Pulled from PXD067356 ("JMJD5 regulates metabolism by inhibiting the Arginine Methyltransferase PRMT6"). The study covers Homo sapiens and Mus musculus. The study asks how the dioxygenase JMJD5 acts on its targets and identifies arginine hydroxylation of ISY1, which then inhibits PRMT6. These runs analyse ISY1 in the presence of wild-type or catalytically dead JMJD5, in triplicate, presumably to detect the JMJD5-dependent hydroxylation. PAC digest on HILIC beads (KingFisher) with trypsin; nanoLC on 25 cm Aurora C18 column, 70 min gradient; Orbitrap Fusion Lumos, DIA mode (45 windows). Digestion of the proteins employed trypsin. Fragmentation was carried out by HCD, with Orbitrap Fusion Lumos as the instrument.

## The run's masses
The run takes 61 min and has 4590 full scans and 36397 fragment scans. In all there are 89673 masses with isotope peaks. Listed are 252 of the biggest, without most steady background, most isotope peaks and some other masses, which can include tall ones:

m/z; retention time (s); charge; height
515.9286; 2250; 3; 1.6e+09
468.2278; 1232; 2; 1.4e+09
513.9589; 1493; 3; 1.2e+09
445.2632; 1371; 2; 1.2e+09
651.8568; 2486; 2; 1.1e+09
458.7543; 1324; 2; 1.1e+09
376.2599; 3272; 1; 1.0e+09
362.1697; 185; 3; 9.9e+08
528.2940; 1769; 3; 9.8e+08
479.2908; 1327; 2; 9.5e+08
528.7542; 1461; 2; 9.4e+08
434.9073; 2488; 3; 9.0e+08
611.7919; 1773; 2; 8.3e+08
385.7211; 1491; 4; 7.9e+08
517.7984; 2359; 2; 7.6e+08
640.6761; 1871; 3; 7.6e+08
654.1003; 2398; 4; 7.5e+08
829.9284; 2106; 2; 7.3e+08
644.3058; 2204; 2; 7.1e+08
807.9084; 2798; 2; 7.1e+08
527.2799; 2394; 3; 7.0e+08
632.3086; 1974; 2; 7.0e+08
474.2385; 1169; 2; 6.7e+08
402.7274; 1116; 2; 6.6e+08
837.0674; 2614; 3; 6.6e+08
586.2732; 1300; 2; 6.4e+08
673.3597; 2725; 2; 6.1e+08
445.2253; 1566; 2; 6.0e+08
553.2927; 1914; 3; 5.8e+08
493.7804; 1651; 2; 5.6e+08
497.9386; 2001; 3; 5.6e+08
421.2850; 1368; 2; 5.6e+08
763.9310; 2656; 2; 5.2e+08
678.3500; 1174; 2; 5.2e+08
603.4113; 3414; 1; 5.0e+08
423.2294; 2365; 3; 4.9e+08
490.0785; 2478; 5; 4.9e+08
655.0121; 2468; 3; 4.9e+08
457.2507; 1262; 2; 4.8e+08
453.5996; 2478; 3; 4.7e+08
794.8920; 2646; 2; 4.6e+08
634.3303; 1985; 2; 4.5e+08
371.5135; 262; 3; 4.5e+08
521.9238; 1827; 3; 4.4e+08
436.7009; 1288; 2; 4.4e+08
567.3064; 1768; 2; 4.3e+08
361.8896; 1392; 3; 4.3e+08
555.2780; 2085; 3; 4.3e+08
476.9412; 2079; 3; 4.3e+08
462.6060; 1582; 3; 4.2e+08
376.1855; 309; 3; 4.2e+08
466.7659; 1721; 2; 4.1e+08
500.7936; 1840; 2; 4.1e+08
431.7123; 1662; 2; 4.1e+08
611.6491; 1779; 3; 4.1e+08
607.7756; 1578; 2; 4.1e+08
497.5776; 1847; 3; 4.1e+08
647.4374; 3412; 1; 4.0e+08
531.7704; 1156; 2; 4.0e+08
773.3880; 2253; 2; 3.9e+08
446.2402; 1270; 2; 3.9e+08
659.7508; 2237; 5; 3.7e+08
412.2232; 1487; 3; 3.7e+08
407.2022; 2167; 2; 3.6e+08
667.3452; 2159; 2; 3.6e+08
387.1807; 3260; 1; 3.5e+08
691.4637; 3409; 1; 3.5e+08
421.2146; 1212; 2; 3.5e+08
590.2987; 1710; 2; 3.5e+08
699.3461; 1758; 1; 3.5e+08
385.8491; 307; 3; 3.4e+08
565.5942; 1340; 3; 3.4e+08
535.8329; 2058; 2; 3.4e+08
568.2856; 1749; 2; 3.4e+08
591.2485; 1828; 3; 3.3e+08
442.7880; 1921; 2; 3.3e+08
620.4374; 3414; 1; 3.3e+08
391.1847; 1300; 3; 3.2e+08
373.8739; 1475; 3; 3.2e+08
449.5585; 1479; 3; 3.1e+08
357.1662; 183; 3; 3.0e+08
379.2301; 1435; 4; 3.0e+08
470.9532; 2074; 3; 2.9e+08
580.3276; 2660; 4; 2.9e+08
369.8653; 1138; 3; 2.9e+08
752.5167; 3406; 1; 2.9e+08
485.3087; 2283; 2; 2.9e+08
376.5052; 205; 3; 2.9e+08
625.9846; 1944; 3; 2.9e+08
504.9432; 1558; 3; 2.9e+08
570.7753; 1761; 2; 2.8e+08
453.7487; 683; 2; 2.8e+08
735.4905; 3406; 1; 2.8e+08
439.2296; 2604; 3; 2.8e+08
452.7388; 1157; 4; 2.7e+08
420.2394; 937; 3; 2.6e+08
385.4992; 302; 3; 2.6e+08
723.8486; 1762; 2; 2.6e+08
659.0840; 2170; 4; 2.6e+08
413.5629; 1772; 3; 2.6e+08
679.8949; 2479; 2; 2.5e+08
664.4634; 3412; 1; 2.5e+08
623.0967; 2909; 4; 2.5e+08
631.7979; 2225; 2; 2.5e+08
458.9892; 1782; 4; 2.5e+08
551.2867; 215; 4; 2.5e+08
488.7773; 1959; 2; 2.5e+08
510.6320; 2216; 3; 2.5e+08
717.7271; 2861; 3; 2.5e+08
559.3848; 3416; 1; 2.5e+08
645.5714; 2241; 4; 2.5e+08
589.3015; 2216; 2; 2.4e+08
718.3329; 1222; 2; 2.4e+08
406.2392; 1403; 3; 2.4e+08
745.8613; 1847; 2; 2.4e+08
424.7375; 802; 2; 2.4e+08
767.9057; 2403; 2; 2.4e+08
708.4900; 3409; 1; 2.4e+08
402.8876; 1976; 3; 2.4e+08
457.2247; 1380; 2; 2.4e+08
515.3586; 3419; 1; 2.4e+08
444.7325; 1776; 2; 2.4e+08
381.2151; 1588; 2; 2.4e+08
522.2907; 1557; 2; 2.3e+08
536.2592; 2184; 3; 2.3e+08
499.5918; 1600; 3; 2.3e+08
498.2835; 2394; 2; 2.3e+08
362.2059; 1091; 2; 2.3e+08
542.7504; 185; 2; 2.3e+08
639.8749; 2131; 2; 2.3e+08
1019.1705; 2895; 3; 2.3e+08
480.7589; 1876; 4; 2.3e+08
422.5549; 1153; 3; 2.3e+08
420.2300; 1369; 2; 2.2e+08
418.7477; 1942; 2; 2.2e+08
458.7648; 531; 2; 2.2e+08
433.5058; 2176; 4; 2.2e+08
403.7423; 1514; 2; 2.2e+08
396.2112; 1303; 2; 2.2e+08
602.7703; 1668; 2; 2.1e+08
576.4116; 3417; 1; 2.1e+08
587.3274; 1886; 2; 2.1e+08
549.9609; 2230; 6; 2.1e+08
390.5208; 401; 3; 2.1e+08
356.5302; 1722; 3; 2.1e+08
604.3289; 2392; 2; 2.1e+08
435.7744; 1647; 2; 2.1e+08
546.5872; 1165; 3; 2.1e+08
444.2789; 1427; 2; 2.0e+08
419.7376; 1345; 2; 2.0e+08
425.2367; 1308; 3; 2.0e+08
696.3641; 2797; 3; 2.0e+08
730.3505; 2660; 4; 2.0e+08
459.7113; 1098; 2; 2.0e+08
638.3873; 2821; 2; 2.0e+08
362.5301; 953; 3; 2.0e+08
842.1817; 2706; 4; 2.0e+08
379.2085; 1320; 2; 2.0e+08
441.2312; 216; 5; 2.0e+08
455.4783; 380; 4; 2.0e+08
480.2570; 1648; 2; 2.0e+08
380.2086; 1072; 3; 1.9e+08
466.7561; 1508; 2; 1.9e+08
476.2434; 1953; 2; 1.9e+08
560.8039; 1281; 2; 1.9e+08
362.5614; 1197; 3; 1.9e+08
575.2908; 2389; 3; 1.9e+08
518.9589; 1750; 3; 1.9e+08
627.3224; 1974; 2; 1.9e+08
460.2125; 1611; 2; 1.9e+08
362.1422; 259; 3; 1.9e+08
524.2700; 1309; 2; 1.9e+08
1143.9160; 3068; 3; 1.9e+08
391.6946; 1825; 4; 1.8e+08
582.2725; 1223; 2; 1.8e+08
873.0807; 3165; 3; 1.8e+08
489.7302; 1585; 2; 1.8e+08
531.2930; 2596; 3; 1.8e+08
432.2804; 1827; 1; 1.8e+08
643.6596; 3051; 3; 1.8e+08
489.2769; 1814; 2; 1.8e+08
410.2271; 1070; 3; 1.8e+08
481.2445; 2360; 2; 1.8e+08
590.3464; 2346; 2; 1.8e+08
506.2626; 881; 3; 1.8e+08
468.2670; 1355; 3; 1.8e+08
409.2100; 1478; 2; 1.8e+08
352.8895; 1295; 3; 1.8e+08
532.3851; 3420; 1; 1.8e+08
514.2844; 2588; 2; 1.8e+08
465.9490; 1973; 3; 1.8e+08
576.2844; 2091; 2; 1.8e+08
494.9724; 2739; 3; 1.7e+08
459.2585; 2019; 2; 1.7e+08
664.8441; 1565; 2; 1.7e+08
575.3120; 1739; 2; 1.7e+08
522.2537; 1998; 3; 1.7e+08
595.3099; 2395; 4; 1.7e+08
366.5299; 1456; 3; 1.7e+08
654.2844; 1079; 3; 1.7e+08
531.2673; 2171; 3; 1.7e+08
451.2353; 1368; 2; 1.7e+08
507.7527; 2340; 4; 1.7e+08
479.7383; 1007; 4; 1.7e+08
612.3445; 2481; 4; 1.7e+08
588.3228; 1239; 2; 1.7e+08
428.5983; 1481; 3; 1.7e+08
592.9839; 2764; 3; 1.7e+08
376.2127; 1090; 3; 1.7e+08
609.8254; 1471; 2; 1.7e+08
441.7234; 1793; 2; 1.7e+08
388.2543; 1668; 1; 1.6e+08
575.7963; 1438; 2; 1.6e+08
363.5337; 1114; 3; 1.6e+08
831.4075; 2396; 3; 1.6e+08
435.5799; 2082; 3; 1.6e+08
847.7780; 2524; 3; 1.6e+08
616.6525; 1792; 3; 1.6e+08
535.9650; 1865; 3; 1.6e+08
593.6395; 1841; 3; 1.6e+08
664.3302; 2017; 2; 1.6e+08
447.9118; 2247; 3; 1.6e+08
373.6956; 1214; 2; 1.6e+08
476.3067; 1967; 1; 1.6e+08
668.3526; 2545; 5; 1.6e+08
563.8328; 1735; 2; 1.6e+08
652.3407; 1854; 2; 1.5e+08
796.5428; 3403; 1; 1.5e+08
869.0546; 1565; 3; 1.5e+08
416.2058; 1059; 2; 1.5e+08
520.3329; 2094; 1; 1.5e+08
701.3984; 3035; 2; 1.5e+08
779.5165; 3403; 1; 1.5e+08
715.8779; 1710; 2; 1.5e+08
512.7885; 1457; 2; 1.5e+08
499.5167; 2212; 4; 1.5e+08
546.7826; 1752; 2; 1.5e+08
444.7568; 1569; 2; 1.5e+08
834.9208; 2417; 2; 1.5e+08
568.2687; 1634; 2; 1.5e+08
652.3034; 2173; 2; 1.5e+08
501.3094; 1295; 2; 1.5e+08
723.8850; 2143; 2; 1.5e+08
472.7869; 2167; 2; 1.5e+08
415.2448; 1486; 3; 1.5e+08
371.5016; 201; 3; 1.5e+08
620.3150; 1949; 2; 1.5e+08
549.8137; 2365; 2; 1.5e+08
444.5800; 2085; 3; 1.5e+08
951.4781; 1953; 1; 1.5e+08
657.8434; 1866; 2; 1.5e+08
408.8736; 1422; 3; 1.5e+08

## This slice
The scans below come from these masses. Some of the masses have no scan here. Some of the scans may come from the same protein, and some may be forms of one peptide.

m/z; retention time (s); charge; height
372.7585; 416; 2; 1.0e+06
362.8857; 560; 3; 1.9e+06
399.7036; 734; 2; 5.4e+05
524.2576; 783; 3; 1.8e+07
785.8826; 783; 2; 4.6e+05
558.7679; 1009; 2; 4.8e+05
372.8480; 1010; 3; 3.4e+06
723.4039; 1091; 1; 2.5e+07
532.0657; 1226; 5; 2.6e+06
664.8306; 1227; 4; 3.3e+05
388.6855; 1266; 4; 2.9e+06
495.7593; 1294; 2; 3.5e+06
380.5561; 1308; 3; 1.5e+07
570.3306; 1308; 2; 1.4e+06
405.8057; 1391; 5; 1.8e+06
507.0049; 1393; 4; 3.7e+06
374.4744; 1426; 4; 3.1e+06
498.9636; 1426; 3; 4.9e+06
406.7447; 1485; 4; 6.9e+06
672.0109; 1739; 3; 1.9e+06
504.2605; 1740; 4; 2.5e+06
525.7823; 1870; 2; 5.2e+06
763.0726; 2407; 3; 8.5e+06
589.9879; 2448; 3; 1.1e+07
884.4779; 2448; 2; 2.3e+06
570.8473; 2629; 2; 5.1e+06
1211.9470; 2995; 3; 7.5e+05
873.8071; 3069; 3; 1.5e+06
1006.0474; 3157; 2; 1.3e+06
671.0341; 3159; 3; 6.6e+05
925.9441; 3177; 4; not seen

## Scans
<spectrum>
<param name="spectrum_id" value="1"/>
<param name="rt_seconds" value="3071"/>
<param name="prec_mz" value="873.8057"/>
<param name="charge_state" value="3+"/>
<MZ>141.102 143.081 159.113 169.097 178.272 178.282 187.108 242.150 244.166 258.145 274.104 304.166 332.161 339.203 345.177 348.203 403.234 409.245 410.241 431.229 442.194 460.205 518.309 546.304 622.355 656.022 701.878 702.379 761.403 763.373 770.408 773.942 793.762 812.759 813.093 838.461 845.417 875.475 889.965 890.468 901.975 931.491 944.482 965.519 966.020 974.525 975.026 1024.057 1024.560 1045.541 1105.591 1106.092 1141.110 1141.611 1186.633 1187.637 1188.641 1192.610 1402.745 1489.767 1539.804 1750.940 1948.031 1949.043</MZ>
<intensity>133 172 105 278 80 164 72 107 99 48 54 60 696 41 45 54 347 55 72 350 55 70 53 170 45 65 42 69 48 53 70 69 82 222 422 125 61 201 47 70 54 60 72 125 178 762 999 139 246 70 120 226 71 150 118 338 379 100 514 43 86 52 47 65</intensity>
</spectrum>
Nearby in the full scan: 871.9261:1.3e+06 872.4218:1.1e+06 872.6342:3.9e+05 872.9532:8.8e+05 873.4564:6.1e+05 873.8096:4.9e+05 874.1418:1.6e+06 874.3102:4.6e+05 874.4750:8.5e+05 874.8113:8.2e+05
Leading candidate: (carb)-VVPAYVPTPIHPIFGGATHSAFGLK
Est. probability: 80%
Other contenders: other, 20%
What each peak is:
mz,ion
143.081,b1
159.113,y3++
242.150,b2
332.161,int. PAY
339.203,b3
348.203,int. PIH
409.245,int. PTPI
410.241,b4
431.229,int. VPAY
546.304,int. PTPIH
622.355,y6
701.878,y14++
702.379,y14++ 13C
761.403,y15-H2O++
770.408,y15++
875.475,y17++
931.491,y9
965.519,y19-H2O++
966.020,y19-NH3++
974.525,y19++
975.026,y19++ 13C
1024.057,y20++
1024.560,y20++ 13C
1045.541,y11
1105.591,y21++
1106.092,y21++ 13C
1141.110,y22++
1141.611,y22++ 13C
1192.610,y12
1402.745,y14
1539.804,y15
1948.031,y19
1949.043,y19 13C

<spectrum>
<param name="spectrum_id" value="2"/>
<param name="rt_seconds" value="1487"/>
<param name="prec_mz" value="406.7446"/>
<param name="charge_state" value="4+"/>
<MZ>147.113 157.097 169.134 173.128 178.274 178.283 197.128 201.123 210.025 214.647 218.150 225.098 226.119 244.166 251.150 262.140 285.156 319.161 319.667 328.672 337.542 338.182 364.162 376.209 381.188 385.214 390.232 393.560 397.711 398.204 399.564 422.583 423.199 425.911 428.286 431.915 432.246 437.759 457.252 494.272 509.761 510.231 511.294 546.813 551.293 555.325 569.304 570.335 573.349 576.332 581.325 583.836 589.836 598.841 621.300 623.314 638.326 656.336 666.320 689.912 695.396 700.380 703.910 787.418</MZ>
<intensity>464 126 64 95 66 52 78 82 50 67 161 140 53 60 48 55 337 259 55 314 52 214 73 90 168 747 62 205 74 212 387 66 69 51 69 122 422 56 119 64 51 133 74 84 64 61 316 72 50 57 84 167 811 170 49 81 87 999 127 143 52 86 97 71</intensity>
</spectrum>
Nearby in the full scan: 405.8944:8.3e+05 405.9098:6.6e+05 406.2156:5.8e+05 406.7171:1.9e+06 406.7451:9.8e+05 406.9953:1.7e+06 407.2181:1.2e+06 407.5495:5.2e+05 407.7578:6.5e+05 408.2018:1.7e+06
Leading candidate: ARHRRTLFASPLAK
Est. probability: 90%
Other contenders: -
What each peak is:
mz,ion
147.113,y1
201.123,y2-NH3
214.647,y4++
218.150,y2
399.564,b10+++
428.286,y4
431.915,b11+++
437.759,b7-NH3++
511.294,b8-NH3++
546.813,b9-NH3++
555.325,b9++
589.836,b10-H2O++
598.841,b10++
689.912,y12-H2O++
695.396,b12-NH3++
703.910,b12++

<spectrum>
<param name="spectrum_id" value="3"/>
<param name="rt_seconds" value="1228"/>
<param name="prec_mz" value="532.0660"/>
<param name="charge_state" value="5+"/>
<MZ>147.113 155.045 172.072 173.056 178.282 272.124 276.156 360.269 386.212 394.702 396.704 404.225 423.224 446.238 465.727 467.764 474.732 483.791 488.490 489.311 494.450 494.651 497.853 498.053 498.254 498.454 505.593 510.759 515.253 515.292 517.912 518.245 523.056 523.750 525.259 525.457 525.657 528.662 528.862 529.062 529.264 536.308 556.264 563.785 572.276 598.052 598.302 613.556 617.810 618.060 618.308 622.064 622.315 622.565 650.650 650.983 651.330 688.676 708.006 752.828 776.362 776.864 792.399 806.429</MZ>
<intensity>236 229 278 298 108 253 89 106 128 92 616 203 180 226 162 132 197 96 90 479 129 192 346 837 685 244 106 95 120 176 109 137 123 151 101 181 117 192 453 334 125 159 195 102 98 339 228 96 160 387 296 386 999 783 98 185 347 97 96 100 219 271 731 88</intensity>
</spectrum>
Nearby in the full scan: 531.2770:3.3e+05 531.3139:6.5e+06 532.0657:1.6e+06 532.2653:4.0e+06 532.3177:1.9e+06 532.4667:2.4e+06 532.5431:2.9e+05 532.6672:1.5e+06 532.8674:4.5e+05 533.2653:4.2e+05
Leading candidate: GNPHTRNSIKPSSHNGPSHDIFEK
Est. probability: 90%
Other contenders: -
What each peak is:
mz,ion
147.113,y1
155.045,b2-NH3
172.072,b2
276.156,y2
394.702,y6++
423.224,y3
497.853,y22^5
498.053,y22^5 13C
498.254,y22^5 13C2
498.454,y22^5 13C3
515.253,y9++
517.912,y14+++
518.245,y14+++ 13C
528.662,p-NH3^5
528.862,p-NH3^5 13C
529.062,p-NH3^5 13C2
529.264,p-NH3^5 13C3
536.308,y4
572.276,y10++
598.302,y16+++
651.330,y5
776.362,y14++
776.864,y14++ 13C

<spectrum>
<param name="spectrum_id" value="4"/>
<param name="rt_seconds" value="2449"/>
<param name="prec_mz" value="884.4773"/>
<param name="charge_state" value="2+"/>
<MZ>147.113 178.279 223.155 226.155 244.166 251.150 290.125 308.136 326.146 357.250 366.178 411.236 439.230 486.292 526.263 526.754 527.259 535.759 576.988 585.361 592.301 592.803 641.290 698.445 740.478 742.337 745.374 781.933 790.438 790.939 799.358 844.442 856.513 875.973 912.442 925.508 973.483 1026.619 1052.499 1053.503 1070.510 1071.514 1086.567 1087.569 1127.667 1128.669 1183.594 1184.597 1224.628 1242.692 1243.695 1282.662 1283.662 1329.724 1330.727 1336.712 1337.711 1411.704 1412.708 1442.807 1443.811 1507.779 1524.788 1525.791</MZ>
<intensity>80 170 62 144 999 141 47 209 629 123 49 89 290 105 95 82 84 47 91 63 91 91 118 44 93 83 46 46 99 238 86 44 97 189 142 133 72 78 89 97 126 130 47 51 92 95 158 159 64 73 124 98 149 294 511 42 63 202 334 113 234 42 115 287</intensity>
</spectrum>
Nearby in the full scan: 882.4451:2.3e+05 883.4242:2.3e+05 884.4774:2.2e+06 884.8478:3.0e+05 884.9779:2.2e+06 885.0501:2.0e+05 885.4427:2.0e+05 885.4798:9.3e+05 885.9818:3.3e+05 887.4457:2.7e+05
Leading candidate: TSHLSDTGISALVEIPK
Est. probability: 99%
Other contenders: -
What each peak is:
mz,ion
147.113,y1
223.155,int. HL-CO
226.155,y2-H2O
244.166,y2
251.150,int. HL
308.136,b3-H2O
326.146,b3
357.250,y3
411.236,a4
439.230,b4
486.292,y4
526.263,b5
526.754,b11-H2O++
527.259,b11-H2O++ 13C
535.759,b11++
585.361,y5
592.301,b12++
592.803,b12++ 13C
641.290,b6
698.445,y6
742.337,b7
790.438,y15++
799.358,b8
856.513,y8
875.973,p-NH3++
912.442,b9
1026.619,y10
1052.499,b11-H2O
1053.503,b11-H2O 13C
1070.510,b11
1071.514,b11 13C
1127.667,y11
1128.669,y11 13C
1183.594,b12
1184.597,b12 13C
1242.692,y12
1282.662,b13
1283.662,b13 13C
1329.724,y13
1411.704,b14
1412.708,b14 13C
1442.807,y14
1524.788,b15

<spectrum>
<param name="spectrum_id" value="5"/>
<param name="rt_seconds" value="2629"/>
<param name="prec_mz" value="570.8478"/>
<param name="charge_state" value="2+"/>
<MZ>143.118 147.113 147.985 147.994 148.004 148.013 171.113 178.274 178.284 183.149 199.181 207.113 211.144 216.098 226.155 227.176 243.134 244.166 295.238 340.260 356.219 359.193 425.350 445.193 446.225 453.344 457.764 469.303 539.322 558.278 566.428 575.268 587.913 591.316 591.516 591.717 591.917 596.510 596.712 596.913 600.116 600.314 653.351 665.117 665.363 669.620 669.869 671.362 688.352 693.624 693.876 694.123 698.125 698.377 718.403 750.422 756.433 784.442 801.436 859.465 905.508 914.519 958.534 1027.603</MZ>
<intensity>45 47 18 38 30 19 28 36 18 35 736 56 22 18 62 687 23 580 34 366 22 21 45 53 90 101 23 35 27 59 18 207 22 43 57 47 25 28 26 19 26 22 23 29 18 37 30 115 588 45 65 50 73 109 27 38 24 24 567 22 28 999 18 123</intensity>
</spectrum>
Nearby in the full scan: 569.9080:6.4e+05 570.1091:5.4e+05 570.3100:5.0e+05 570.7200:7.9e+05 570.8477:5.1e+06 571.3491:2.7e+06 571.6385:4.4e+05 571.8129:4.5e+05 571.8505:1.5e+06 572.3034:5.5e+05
Leading candidate: LLLLLESDPK
Est. probability: 99%
Other contenders: -
What each peak is:
mz,ion
147.113,y1
199.181,a2
226.155,y2-H2O
227.176,b2
243.134,int. LE
244.166,y2
340.260,b3
356.219,int. LLE
359.193,y3
425.350,a4
445.193,int. LESD
446.225,y4
453.344,b4
457.764,y8++
469.303,int. LLLE
566.428,b5
575.268,y5
688.352,y6
801.436,y7
914.519,y8
1027.603,y9

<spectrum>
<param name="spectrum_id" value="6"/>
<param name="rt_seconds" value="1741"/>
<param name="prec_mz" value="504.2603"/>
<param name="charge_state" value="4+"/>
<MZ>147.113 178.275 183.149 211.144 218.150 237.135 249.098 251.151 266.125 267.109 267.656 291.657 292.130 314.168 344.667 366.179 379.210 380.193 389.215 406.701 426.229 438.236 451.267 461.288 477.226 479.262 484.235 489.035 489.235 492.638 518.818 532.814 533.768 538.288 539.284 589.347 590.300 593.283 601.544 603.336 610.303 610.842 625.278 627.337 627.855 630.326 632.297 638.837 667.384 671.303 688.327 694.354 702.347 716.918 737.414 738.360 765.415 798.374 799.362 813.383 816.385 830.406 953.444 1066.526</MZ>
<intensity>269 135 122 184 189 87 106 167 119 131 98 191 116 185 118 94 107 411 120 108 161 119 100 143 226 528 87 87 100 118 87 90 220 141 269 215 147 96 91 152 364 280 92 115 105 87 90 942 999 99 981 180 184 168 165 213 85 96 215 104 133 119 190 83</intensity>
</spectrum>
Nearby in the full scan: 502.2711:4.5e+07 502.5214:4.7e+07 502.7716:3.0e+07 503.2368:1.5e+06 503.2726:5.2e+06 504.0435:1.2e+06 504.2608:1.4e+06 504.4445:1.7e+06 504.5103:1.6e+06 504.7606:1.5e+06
Leading candidate: IEHVMQPLLHQPSDNQK
Est. probability: 99%
Other contenders: -
What each peak is:
mz,ion
147.113,y1
183.149,int. PL-CO
211.144,int. PL
237.135,int. HV
249.098,int. EH-H2O
251.151,int. LH
266.125,int. HQ
267.109,int. EH
344.667,y6++
366.179,int. EHV
379.210,int. LHQ
380.193,b3
389.215,y3
426.229,y11+++
451.267,a4
461.288,int. PLLH
477.226,y8++
479.262,b4
533.768,y9++
589.347,int. PLLHQ
610.303,b5
630.326,y11-NH3++
638.837,y11++
671.303,y6-NH3
688.327,y6
694.354,y12-NH3++
738.360,b6
798.374,y7-H2O
799.362,y7-NH3
816.385,y7
953.444,y8
1066.526,y9

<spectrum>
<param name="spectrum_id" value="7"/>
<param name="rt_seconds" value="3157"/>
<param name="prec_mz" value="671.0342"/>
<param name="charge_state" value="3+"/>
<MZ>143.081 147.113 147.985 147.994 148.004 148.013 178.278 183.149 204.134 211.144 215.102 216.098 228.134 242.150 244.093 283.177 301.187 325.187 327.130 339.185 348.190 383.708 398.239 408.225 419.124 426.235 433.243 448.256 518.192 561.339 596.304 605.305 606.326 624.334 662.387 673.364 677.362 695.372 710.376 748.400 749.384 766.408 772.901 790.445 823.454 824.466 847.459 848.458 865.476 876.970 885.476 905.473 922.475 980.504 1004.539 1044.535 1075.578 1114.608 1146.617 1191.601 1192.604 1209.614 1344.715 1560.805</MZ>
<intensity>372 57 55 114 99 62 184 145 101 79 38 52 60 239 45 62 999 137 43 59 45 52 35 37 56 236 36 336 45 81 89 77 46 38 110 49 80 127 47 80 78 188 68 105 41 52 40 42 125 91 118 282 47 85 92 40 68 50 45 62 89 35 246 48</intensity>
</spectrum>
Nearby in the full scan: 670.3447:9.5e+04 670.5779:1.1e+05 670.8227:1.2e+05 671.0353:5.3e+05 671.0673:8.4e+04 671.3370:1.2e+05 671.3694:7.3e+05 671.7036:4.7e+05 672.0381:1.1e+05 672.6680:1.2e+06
Leading candidate: (carb)-VVPINTPTAAVDQTLFPGK
Est. probability: 90%
Other contenders: -
What each peak is:
mz,ion
143.081,b1
147.113,y1
183.149,int. PI-CO
204.134,y2
211.144,int. PI
215.102,int. VD
216.098,int. NT
228.134,int. IN
242.150,b2
244.093,int. DQ
283.177,y3-H2O
301.187,y3
325.187,int. PIN
426.235,int. PINT
448.256,y4
561.339,y5
624.334,y12++
662.387,y6
790.445,y7
847.459,b8-H2O
848.458,b8-NH3
865.476,b8
885.476,y17++
905.473,y8
1004.539,y9
1075.578,y10
1146.617,y11
1344.715,y13

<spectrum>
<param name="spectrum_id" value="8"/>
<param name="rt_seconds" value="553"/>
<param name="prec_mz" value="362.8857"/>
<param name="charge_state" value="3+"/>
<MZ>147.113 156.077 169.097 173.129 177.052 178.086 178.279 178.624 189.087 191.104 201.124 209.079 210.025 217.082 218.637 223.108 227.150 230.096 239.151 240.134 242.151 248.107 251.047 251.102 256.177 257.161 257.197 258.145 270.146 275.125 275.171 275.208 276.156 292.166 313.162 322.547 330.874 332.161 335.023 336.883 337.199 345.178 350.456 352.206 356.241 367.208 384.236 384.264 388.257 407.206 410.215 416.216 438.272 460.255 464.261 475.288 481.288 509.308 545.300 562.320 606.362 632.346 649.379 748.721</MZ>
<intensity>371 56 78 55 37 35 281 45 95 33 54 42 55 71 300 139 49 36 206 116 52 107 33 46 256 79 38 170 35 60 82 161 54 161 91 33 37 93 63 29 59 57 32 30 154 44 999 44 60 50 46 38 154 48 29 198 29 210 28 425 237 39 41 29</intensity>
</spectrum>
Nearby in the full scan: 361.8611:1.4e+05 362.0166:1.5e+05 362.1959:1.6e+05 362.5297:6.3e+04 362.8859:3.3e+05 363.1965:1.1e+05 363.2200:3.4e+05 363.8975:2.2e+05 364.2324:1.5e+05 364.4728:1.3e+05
Leading candidate: VRQPPAYKK
Est. probability: 99%
Other contenders: -
What each peak is:
mz,ion
147.113,y1
169.097,int. PA
239.151,b2-NH3
256.177,b2
257.197,y2-H2O
275.208,y2
292.166,int. YK
332.161,int. PAY
356.241,a3
367.208,b3-NH3
384.236,b3
438.272,y3
460.255,int. PAYK
464.261,b4-NH3
481.288,b4
509.308,y4
606.362,y5
632.346,b6-NH3
649.379,b6

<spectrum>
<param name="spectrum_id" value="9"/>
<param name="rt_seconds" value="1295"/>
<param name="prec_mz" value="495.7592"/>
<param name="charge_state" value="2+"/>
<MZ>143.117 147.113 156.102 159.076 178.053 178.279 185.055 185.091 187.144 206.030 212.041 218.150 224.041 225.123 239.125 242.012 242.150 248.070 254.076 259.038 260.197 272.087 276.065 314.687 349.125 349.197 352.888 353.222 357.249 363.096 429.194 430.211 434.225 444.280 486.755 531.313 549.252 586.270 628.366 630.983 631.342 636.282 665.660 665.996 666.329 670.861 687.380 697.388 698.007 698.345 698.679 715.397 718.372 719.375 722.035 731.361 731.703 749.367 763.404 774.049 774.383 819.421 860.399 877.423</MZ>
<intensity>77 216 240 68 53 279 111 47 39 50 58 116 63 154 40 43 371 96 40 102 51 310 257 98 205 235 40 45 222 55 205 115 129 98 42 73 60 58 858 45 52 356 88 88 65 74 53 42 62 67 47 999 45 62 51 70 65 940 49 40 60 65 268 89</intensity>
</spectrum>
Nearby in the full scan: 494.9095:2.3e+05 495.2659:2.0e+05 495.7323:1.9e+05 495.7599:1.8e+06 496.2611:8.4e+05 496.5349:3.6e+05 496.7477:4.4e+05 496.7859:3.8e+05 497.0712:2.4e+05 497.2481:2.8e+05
Leading candidate: IQLSDSEAK
Est. probability: 99%
Other contenders: -
What each peak is:
mz,ion
147.113,y1
218.150,y2
225.123,b2-NH3
242.150,b2
430.211,y8-H2O++
434.225,y4
486.755,p-H2O++
549.252,y5
636.282,y6
731.361,y7-H2O
749.367,y7
860.399,y8-NH3
877.423,y8

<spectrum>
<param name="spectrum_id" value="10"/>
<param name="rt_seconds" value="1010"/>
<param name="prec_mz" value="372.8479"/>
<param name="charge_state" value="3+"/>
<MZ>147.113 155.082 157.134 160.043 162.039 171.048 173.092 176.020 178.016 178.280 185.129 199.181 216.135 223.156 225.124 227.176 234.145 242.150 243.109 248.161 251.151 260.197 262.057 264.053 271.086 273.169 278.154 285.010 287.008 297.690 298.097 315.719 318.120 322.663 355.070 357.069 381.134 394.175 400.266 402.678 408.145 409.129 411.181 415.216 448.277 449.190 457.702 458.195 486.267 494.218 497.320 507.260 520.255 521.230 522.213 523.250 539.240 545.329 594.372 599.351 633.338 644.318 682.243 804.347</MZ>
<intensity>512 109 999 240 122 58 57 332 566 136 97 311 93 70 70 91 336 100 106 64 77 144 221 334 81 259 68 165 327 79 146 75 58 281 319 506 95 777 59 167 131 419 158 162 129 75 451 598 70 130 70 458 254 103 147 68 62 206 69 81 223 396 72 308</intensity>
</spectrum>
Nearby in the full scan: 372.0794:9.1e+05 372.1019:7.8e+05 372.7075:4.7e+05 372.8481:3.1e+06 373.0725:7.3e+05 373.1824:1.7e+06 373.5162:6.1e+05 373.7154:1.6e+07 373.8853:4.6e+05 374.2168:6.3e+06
Leading candidate: ALQC(cam)HIC(cam)SK
Est. probability: 99%
Other contenders: -
What each peak is:
mz,ion
147.113,y1
157.134,a2
185.129,b2
216.135,y2-H2O
223.156,int. HI-CO
234.145,y2
242.150,int. LQ
251.151,int. HI
298.097,int. C(cam)H
322.663,y5++
394.175,y3
402.678,y6++
411.181,int. C(cam)HI
457.702,y7-H2O++
458.195,y7-NH3++
507.260,y4
523.250,y8++
539.240,int. LQC(cam)H
644.318,y5
804.347,y6

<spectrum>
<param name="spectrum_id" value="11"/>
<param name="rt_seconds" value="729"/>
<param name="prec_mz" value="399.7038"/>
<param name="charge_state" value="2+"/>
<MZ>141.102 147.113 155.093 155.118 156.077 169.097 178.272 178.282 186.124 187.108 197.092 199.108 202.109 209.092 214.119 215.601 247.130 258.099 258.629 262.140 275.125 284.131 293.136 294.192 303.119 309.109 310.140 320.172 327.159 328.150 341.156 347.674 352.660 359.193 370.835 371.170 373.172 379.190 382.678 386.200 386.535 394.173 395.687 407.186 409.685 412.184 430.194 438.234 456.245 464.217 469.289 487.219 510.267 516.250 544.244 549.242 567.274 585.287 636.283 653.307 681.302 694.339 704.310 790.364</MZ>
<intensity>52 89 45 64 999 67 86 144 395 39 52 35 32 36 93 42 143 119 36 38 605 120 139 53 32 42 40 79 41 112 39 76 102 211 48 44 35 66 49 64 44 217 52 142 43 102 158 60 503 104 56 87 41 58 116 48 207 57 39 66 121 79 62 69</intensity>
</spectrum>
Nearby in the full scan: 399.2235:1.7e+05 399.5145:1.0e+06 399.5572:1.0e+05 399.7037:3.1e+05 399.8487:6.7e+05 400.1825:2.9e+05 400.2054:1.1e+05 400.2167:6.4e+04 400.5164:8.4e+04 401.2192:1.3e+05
Leading candidate: NVEPPDK
Est. probability: 98%
Other contenders: -
What each peak is:
mz,ion
147.113,y1
186.124,a2
197.092,b2-NH3
214.119,b2
262.140,y2
310.140,int. PPD
359.193,y3
438.234,y4-H2O
456.245,y4
567.274,y5-H2O
585.287,y5

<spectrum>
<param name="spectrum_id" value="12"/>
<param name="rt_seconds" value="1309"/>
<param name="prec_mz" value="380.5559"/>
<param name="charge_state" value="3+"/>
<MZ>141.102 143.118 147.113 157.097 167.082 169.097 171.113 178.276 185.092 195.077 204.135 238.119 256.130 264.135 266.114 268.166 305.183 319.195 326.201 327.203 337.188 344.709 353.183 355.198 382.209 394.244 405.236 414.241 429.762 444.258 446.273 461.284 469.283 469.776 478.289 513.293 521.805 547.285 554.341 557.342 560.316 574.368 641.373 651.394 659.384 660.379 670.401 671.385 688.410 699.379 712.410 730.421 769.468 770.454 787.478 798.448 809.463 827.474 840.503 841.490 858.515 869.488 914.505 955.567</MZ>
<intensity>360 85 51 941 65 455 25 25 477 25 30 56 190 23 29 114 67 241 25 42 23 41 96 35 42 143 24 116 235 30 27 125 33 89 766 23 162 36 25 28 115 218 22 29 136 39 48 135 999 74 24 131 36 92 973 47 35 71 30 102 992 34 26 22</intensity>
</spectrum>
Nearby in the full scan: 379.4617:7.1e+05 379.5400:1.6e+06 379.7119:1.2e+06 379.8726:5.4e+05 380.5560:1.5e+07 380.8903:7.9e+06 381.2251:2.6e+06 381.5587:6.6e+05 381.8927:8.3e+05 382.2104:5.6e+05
Leading candidate: PSPAVNLRTGK
Est. probability: 99%
Other contenders: -
What each peak is:
mz,ion
141.102,int. PA-CO
143.118,int. AV-CO
147.113,y1
157.097,a2
167.082,b2-H2O
169.097,int. PA
171.113,int. AV
185.092,b2
204.135,y2
238.119,int. SPA-H2O
256.130,int. SPA
264.135,b3-H2O
268.166,int. PAV
305.183,y3
319.195,y9+++
327.203,int. VNL
344.709,y6++
353.183,b4
355.198,int. SPAV
382.209,int. PAVN
394.244,y7++
429.762,y8++
444.258,y4-NH3
461.284,y4
469.283,y9-H2O++
469.776,y9-NH3++
478.289,y9++
513.293,y10-NH3++
521.805,y10++
557.342,y5-NH3
574.368,y5
651.394,int. PAVNLR
670.401,y6-H2O
671.385,y6-NH3
688.410,y6
769.468,y7-H2O
770.454,y7-NH3
787.478,y7
840.503,y8-H2O
841.490,y8-NH3
858.515,y8
955.567,y9

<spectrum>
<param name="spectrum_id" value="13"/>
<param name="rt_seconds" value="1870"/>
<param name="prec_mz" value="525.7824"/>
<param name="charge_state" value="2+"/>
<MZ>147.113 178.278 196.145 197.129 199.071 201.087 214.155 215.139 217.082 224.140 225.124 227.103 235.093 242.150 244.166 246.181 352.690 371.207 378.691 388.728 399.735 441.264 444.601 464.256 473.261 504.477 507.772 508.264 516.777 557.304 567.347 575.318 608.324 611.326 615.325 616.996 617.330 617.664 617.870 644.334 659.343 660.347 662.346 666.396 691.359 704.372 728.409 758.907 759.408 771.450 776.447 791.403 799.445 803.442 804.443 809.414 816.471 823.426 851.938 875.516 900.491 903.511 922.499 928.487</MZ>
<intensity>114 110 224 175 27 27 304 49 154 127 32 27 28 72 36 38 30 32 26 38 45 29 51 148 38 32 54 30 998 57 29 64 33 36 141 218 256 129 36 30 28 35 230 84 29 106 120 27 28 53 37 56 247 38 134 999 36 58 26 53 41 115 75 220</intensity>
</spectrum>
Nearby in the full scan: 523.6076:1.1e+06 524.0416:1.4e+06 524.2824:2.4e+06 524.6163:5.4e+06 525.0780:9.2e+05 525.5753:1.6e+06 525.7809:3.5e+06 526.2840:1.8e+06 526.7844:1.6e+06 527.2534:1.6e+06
Leading candidate: QIFSRLAES
Est. probability: 99%
Other contenders: -
What each peak is:
mz,ion
201.087,int. AE
214.155,a2
217.082,y2-H2O
224.140,b2-H2O
225.124,b2-NH3
235.093,y2
242.150,b2
371.207,b3-H2O
399.735,b7-H2O++
464.256,b8-H2O++
473.261,b8++
516.777,p-H2O++
557.304,y5-H2O
575.318,y5
615.325,b5-NH3
644.334,y6-H2O
662.346,y6
728.409,b6-NH3
791.403,y7-H2O
799.445,b7-NH3
809.414,y7
816.471,b7
922.499,y8
928.487,b8-NH3

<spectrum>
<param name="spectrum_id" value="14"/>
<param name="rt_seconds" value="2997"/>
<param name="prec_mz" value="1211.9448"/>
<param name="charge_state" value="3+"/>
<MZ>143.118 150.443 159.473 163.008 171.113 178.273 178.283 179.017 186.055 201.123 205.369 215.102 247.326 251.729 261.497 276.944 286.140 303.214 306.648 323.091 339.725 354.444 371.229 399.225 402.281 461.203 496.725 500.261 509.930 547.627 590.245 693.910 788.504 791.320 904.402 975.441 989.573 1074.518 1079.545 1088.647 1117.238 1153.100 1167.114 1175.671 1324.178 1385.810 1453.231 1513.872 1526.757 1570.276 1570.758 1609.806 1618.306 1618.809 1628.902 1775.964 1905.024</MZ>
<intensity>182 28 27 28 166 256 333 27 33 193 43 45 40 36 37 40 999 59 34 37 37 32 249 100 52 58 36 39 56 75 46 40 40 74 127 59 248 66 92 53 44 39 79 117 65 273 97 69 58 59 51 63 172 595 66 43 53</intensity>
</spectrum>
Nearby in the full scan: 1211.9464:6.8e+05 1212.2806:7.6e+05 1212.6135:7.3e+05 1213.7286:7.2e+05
Leading candidate: AVDIPSFEESNIAVEEEFNQPLSVSNSSLVVRK
Est. probability: 90%
Other contenders: -
What each peak is:
mz,ion
143.118,a2
171.113,b2
201.123,int. LS
215.102,int. VD
286.140,b3
303.214,y2
371.229,a4
399.225,b4
402.281,y3
461.203,int. PSFE
590.245,int. PSFEE
788.504,y7
989.573,y9
1088.647,y10
1175.671,y11
1385.810,y13
1513.872,y14
1609.806,y29-NH3++
1618.306,y29++
1618.809,y29++ 13C

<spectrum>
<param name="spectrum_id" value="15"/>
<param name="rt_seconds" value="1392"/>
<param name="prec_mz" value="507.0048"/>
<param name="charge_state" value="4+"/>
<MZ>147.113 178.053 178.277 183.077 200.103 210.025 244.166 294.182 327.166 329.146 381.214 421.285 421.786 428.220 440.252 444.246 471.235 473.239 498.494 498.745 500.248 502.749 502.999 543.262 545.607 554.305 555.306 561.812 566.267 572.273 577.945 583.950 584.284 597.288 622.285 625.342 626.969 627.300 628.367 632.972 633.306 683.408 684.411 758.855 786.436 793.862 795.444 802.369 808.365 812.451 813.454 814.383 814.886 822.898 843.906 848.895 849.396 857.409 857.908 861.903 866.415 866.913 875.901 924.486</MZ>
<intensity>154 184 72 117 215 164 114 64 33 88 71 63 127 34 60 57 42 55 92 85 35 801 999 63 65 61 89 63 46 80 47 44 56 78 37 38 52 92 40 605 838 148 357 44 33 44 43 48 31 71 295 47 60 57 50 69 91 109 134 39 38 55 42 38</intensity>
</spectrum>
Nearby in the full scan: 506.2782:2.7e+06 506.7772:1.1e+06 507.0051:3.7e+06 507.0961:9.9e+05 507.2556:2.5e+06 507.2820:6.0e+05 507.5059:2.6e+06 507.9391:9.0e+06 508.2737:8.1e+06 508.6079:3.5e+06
Leading candidate: KFDRVSRLHC(cam)ESESFK
Est. probability: 90%
Other contenders: -
What each peak is:
mz,ion
147.113,y1
294.182,y2
381.214,y3
502.749,p-NH3++++
502.999,p-NH3++++ 13C
545.607,y13+++
561.812,b9-NH3++
577.945,b14+++
583.950,y14+++
584.284,y14+++ 13C
597.288,y5
626.969,b15+++
627.300,b15+++ 13C
632.972,y15+++
633.306,y15+++ 13C
814.383,b13-NH3++
814.886,b13-NH3++ 13C
822.898,b13++
857.409,b14-H2O++
857.908,b14-NH3++
866.415,b14++
866.913,y14-NH3++

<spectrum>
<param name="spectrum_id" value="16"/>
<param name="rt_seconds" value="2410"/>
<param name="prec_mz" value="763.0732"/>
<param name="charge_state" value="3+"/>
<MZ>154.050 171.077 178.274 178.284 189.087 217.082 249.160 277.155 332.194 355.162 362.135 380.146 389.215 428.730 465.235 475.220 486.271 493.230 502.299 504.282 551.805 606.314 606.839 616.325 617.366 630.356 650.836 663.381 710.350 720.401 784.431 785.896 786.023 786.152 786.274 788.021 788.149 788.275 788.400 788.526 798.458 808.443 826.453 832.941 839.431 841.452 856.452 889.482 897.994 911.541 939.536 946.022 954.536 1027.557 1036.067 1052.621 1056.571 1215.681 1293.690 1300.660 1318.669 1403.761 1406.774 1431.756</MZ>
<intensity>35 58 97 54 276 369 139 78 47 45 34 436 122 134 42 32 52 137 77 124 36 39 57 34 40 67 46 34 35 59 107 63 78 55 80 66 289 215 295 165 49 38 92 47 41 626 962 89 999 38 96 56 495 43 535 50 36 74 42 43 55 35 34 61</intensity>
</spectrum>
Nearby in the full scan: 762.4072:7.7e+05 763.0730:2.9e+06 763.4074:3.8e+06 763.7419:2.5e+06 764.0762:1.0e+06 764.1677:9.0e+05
Leading candidate: SEYLLNQNLRSIPEQLGGQK
Est. probability: 99%
Other contenders: -
What each peak is:
mz,ion
189.087,a2
217.082,b2
249.160,int. YL-CO
277.155,int. YL
332.194,y3
355.162,int. PEQ
362.135,b3-H2O
380.146,b3
389.215,y4
428.730,y8++
465.235,a4
475.220,b4-H2O
493.230,b4
502.299,y5
504.282,int. YLLN
606.314,b5
606.839,y11++
616.325,b10++
630.356,y6
650.836,b11-H2O++
663.381,y12++
720.401,y13++
784.431,y14++
832.941,y15-NH3++
839.431,y8-NH3
841.452,y15++
856.452,y8
889.482,y16-NH3++
897.994,y16++
946.022,y17-NH3++
954.536,y17++
1027.557,y18-NH3++
1036.067,y18++
1056.571,y10
1300.660,b11-H2O
1318.669,b11
1403.761,a12
1431.756,b12

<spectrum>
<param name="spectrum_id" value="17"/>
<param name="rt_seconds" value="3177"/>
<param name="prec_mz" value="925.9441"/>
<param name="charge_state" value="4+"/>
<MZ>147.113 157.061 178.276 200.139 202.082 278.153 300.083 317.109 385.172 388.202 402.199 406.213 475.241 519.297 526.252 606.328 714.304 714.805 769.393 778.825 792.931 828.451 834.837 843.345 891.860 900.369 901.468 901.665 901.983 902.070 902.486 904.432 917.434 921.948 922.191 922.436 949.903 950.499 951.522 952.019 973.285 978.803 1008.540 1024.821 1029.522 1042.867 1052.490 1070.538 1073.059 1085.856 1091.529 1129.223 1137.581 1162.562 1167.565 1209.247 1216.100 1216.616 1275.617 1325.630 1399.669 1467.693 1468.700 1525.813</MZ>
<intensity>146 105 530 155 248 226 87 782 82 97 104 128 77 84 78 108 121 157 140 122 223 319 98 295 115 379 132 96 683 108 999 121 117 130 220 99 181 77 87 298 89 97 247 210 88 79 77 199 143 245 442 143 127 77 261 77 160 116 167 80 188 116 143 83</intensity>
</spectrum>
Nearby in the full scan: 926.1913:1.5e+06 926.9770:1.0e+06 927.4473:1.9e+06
Leading candidate: SNDISIHHFTC(cam)DEENVFAAVGRGLYVYSLQMK
Est. probability: 99%
Other contenders: -
What each peak is:
mz,ion
147.113,y1
202.082,b2
278.153,y2
300.083,b3-NH3
317.109,b3
388.202,y3-H2O
406.213,y3
475.241,int. SIHH
519.297,y4
526.252,b9++
606.328,y5
714.304,b12++
714.805,b12++ 13C
769.393,y6
778.825,b13++
792.931,y14++
828.451,y15++
834.837,b14-NH3++
843.345,b14++
891.860,b15-NH3++
900.369,b15++
901.983,y16++
902.486,y16++ 13C
904.432,b8
949.903,b16++
951.522,y17++
978.803,y25+++
1008.540,y18++
1073.059,y19++
1137.581,y20++
1325.630,y23++
1467.693,y25++

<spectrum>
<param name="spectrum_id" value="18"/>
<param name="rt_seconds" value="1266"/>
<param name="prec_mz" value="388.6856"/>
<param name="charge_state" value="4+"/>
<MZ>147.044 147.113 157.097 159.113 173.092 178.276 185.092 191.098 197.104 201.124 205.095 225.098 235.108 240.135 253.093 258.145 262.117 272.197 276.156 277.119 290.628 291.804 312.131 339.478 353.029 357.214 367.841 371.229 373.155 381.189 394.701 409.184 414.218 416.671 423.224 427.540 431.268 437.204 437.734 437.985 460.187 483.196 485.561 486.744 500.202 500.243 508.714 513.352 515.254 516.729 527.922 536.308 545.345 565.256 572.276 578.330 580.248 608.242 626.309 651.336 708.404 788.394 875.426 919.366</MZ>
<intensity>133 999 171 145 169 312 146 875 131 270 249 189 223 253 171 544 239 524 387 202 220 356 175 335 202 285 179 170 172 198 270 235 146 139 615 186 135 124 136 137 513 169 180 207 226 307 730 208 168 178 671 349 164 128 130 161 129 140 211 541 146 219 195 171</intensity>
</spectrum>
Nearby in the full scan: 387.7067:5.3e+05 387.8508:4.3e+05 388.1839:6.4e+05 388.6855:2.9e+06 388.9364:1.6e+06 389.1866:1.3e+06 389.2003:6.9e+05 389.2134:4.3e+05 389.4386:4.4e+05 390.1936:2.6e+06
Relative to scan 3, the neutral mass is about 1104.58 Da lighter. The peaks in common include scan 3's y1, y2, y3, y4, y5, y6++, y9++ and y10++.
Leading candidate: PSSHNGPSHDIFEK
Est. probability: 99%
Other contenders: -
What each peak is:
mz,ion
147.113,y1
157.097,a2
185.092,b2
197.104,int. SH-CO
205.095,b4++
225.098,int. SH
253.093,int. HD
258.145,y2-H2O
262.117,b5++
276.156,y2
277.119,int. FE
290.628,b6++
312.131,int. SSH
339.478,b10+++
381.189,a4
394.701,y6++
409.184,b4
423.224,y3
427.540,y11+++
485.561,y13+++
486.744,y8++
500.202,b10-NH3++
508.714,b10++
515.254,y9++
536.308,y4
565.256,b11++
572.276,y10++
580.248,b6
651.336,y5
788.394,y6
875.426,y7

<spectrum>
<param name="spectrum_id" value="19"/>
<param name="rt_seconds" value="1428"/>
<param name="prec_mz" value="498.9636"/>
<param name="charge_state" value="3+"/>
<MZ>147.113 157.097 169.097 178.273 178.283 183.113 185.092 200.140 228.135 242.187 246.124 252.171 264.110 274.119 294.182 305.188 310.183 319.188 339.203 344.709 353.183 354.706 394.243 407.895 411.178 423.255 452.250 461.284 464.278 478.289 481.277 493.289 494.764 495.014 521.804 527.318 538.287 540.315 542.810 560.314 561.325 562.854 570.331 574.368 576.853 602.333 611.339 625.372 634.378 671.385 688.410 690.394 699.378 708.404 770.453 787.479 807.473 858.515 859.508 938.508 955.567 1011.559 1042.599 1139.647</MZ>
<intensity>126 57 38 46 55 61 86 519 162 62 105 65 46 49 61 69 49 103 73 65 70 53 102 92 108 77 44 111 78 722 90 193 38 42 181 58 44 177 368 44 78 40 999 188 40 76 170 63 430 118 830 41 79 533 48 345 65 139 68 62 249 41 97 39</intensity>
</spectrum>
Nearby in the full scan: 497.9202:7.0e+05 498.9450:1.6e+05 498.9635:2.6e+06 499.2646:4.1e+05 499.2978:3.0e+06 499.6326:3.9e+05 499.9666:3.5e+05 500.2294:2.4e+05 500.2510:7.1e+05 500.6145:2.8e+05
Against scan 12, the neutral mass is about 355.22 Da heavier. Shared peaks include scan 12's y6, y6++, y7, y7++, y8, y9, y9++ and y10++. Moved by the same mass: scan 12's b2 to 540.315 (b5 here), b4 to 708.404 (b7 here).
Leading candidate: NLKPSPAVNLRTGK
Est. probability: 99%
Other contenders: -
What each peak is:
mz,ion
147.113,y1
157.097,int. PS-CO
169.097,int. PA
185.092,int. PS
200.140,a2
228.135,b2
242.187,int. LK
310.183,b6-H2O++
319.188,b6++
339.203,b3-NH3
344.709,y6++
353.183,int. PSPA
354.706,b7++
394.243,y7++
423.255,y12+++
452.250,int. PSPAV
461.284,y4
478.289,y9++
493.289,p-NH3+++
521.804,y10++
540.315,b5
561.325,y11-H2O++
570.331,y11++
574.368,y5
625.372,y12-H2O++
634.378,y12++
671.385,y6-NH3
688.410,y6
690.394,b7-H2O
708.404,b7
770.453,y7-NH3
787.479,y7
807.473,b8
858.515,y8
955.567,y9
1042.599,y10
1139.647,y11

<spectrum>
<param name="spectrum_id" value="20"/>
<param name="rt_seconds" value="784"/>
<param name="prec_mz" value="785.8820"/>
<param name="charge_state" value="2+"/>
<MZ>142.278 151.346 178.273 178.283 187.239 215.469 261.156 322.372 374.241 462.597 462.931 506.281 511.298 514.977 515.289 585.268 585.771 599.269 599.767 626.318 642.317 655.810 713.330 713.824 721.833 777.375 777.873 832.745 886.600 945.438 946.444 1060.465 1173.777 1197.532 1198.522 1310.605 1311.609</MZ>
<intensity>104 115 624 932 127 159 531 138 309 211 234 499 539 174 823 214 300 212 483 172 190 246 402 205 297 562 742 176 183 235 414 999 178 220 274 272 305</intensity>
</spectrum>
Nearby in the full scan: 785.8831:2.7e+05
Leading candidate: RGLNSQSSDDHLNK
Est. probability: 90%
Other contenders: -
What each peak is:
mz,ion
261.156,y2
374.241,y3
511.298,y4
599.269,b11++
626.318,y5
655.810,b12++
777.375,p-NH3++
777.873,p-NH3++ 13C
945.438,b9
1060.465,b10
1197.532,b11
1310.605,b12
1311.609,b12 13C

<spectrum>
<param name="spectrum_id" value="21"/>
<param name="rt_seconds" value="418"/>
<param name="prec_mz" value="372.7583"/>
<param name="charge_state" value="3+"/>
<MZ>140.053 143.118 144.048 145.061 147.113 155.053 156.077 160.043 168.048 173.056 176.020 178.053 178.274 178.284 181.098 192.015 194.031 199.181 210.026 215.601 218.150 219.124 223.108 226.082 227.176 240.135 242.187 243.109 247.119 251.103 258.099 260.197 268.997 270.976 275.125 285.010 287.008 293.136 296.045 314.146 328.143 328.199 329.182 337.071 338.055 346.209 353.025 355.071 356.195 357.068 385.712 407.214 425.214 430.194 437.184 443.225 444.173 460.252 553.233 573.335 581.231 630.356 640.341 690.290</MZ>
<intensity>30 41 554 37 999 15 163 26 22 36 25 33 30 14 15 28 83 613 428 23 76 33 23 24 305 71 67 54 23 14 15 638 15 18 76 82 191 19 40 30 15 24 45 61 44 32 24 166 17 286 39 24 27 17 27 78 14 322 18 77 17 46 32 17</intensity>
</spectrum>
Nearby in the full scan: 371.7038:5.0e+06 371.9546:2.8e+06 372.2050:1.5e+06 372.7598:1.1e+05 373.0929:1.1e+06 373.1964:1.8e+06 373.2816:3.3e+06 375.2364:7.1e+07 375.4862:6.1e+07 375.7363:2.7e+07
Leading candidate: unknown

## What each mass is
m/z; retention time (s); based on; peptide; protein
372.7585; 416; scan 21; unassigned; -
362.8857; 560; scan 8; VRQPPAYKK; STIL
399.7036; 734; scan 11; NVEPPDK; STIL
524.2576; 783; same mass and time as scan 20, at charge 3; RGLNSQSSDDHLNK; POM121 (or a close relative)
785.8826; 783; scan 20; RGLNSQSSDDHLNK; POM121 (or a close relative)
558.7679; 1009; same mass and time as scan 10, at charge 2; ALQC(cam)HIC(cam)SK; STIL
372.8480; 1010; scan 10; ALQC(cam)HIC(cam)SK; STIL
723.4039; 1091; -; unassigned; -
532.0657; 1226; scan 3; GNPHTRNSIKPSSHNGPSHDIFEK; STIL
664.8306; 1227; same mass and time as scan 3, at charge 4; GNPHTRNSIKPSSHNGPSHDIFEK; STIL
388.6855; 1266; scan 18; PSSHNGPSHDIFEK; STIL
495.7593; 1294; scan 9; IQLSDSEAK; FAN1
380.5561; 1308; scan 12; PSPAVNLRTGK; STIL
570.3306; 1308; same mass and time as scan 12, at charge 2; PSPAVNLRTGK; STIL
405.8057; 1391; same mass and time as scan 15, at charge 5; KFDRVSRLHC(cam)ESESFK; POLR2H
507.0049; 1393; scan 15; KFDRVSRLHC(cam)ESESFK; POLR2H
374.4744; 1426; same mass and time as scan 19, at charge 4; NLKPSPAVNLRTGK; STIL
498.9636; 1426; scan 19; NLKPSPAVNLRTGK; STIL
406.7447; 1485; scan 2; ARHRRTLFASPLAK; POM121
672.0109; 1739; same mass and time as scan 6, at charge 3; IEHVMQPLLHQPSDNQK; STIL
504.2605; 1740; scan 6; IEHVMQPLLHQPSDNQK; STIL
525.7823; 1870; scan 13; QIFSRLAES; EXOSC3
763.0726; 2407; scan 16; SEYLLNQNLRSIPEQLGGQK; STIL
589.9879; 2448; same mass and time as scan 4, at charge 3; TSHLSDTGISALVEIPK; WDR41
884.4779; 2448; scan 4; TSHLSDTGISALVEIPK; WDR41
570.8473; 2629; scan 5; LLLLLESDPK; STIL
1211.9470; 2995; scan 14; AVDIPSFEESNIAVEEEFNQPLSVSNSSLVVRK; STIL
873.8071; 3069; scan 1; (carb)-VVPAYVPTPIHPIFGGATHSAFGLK (uncertain); POM121, if the peptide is right
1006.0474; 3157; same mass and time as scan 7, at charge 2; (carb)-VVPINTPTAAVDQTLFPGK; WDR6
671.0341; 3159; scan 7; (carb)-VVPINTPTAAVDQTLFPGK; WDR6
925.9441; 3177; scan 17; SNDISIHHFTC(cam)DEENVFAAVGRGLYVYSLQMK; WDR41

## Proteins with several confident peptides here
- Scans 2 and 20: 2 peptides of Nuclear envelope pore membrane protein POM 121 (POM121, Q96HA1). These scans cover residues 99-112 and 374-387 of its 1249 residues. 1 of the peptides could also come from a close relative. Scan 1 may belong here too.
- Scans 3, 5, 6, 8, 10, 11, 12, 14, 16, 18 and 19: 11 peptides of SCL-interrupting locus protein (STIL, Q15468). These scans cover residues 152-160, 244-253, 342-348, 505-537, 847-879, 920-936, 1149-1168 and 1221-1234 of its 1287 residues.
- Scans 4 and 17: 2 peptides of WD repeat-containing protein 41 (WDR41, Q9HAD4). These scans cover residues 168-184 and 281-312 of its 459 residues.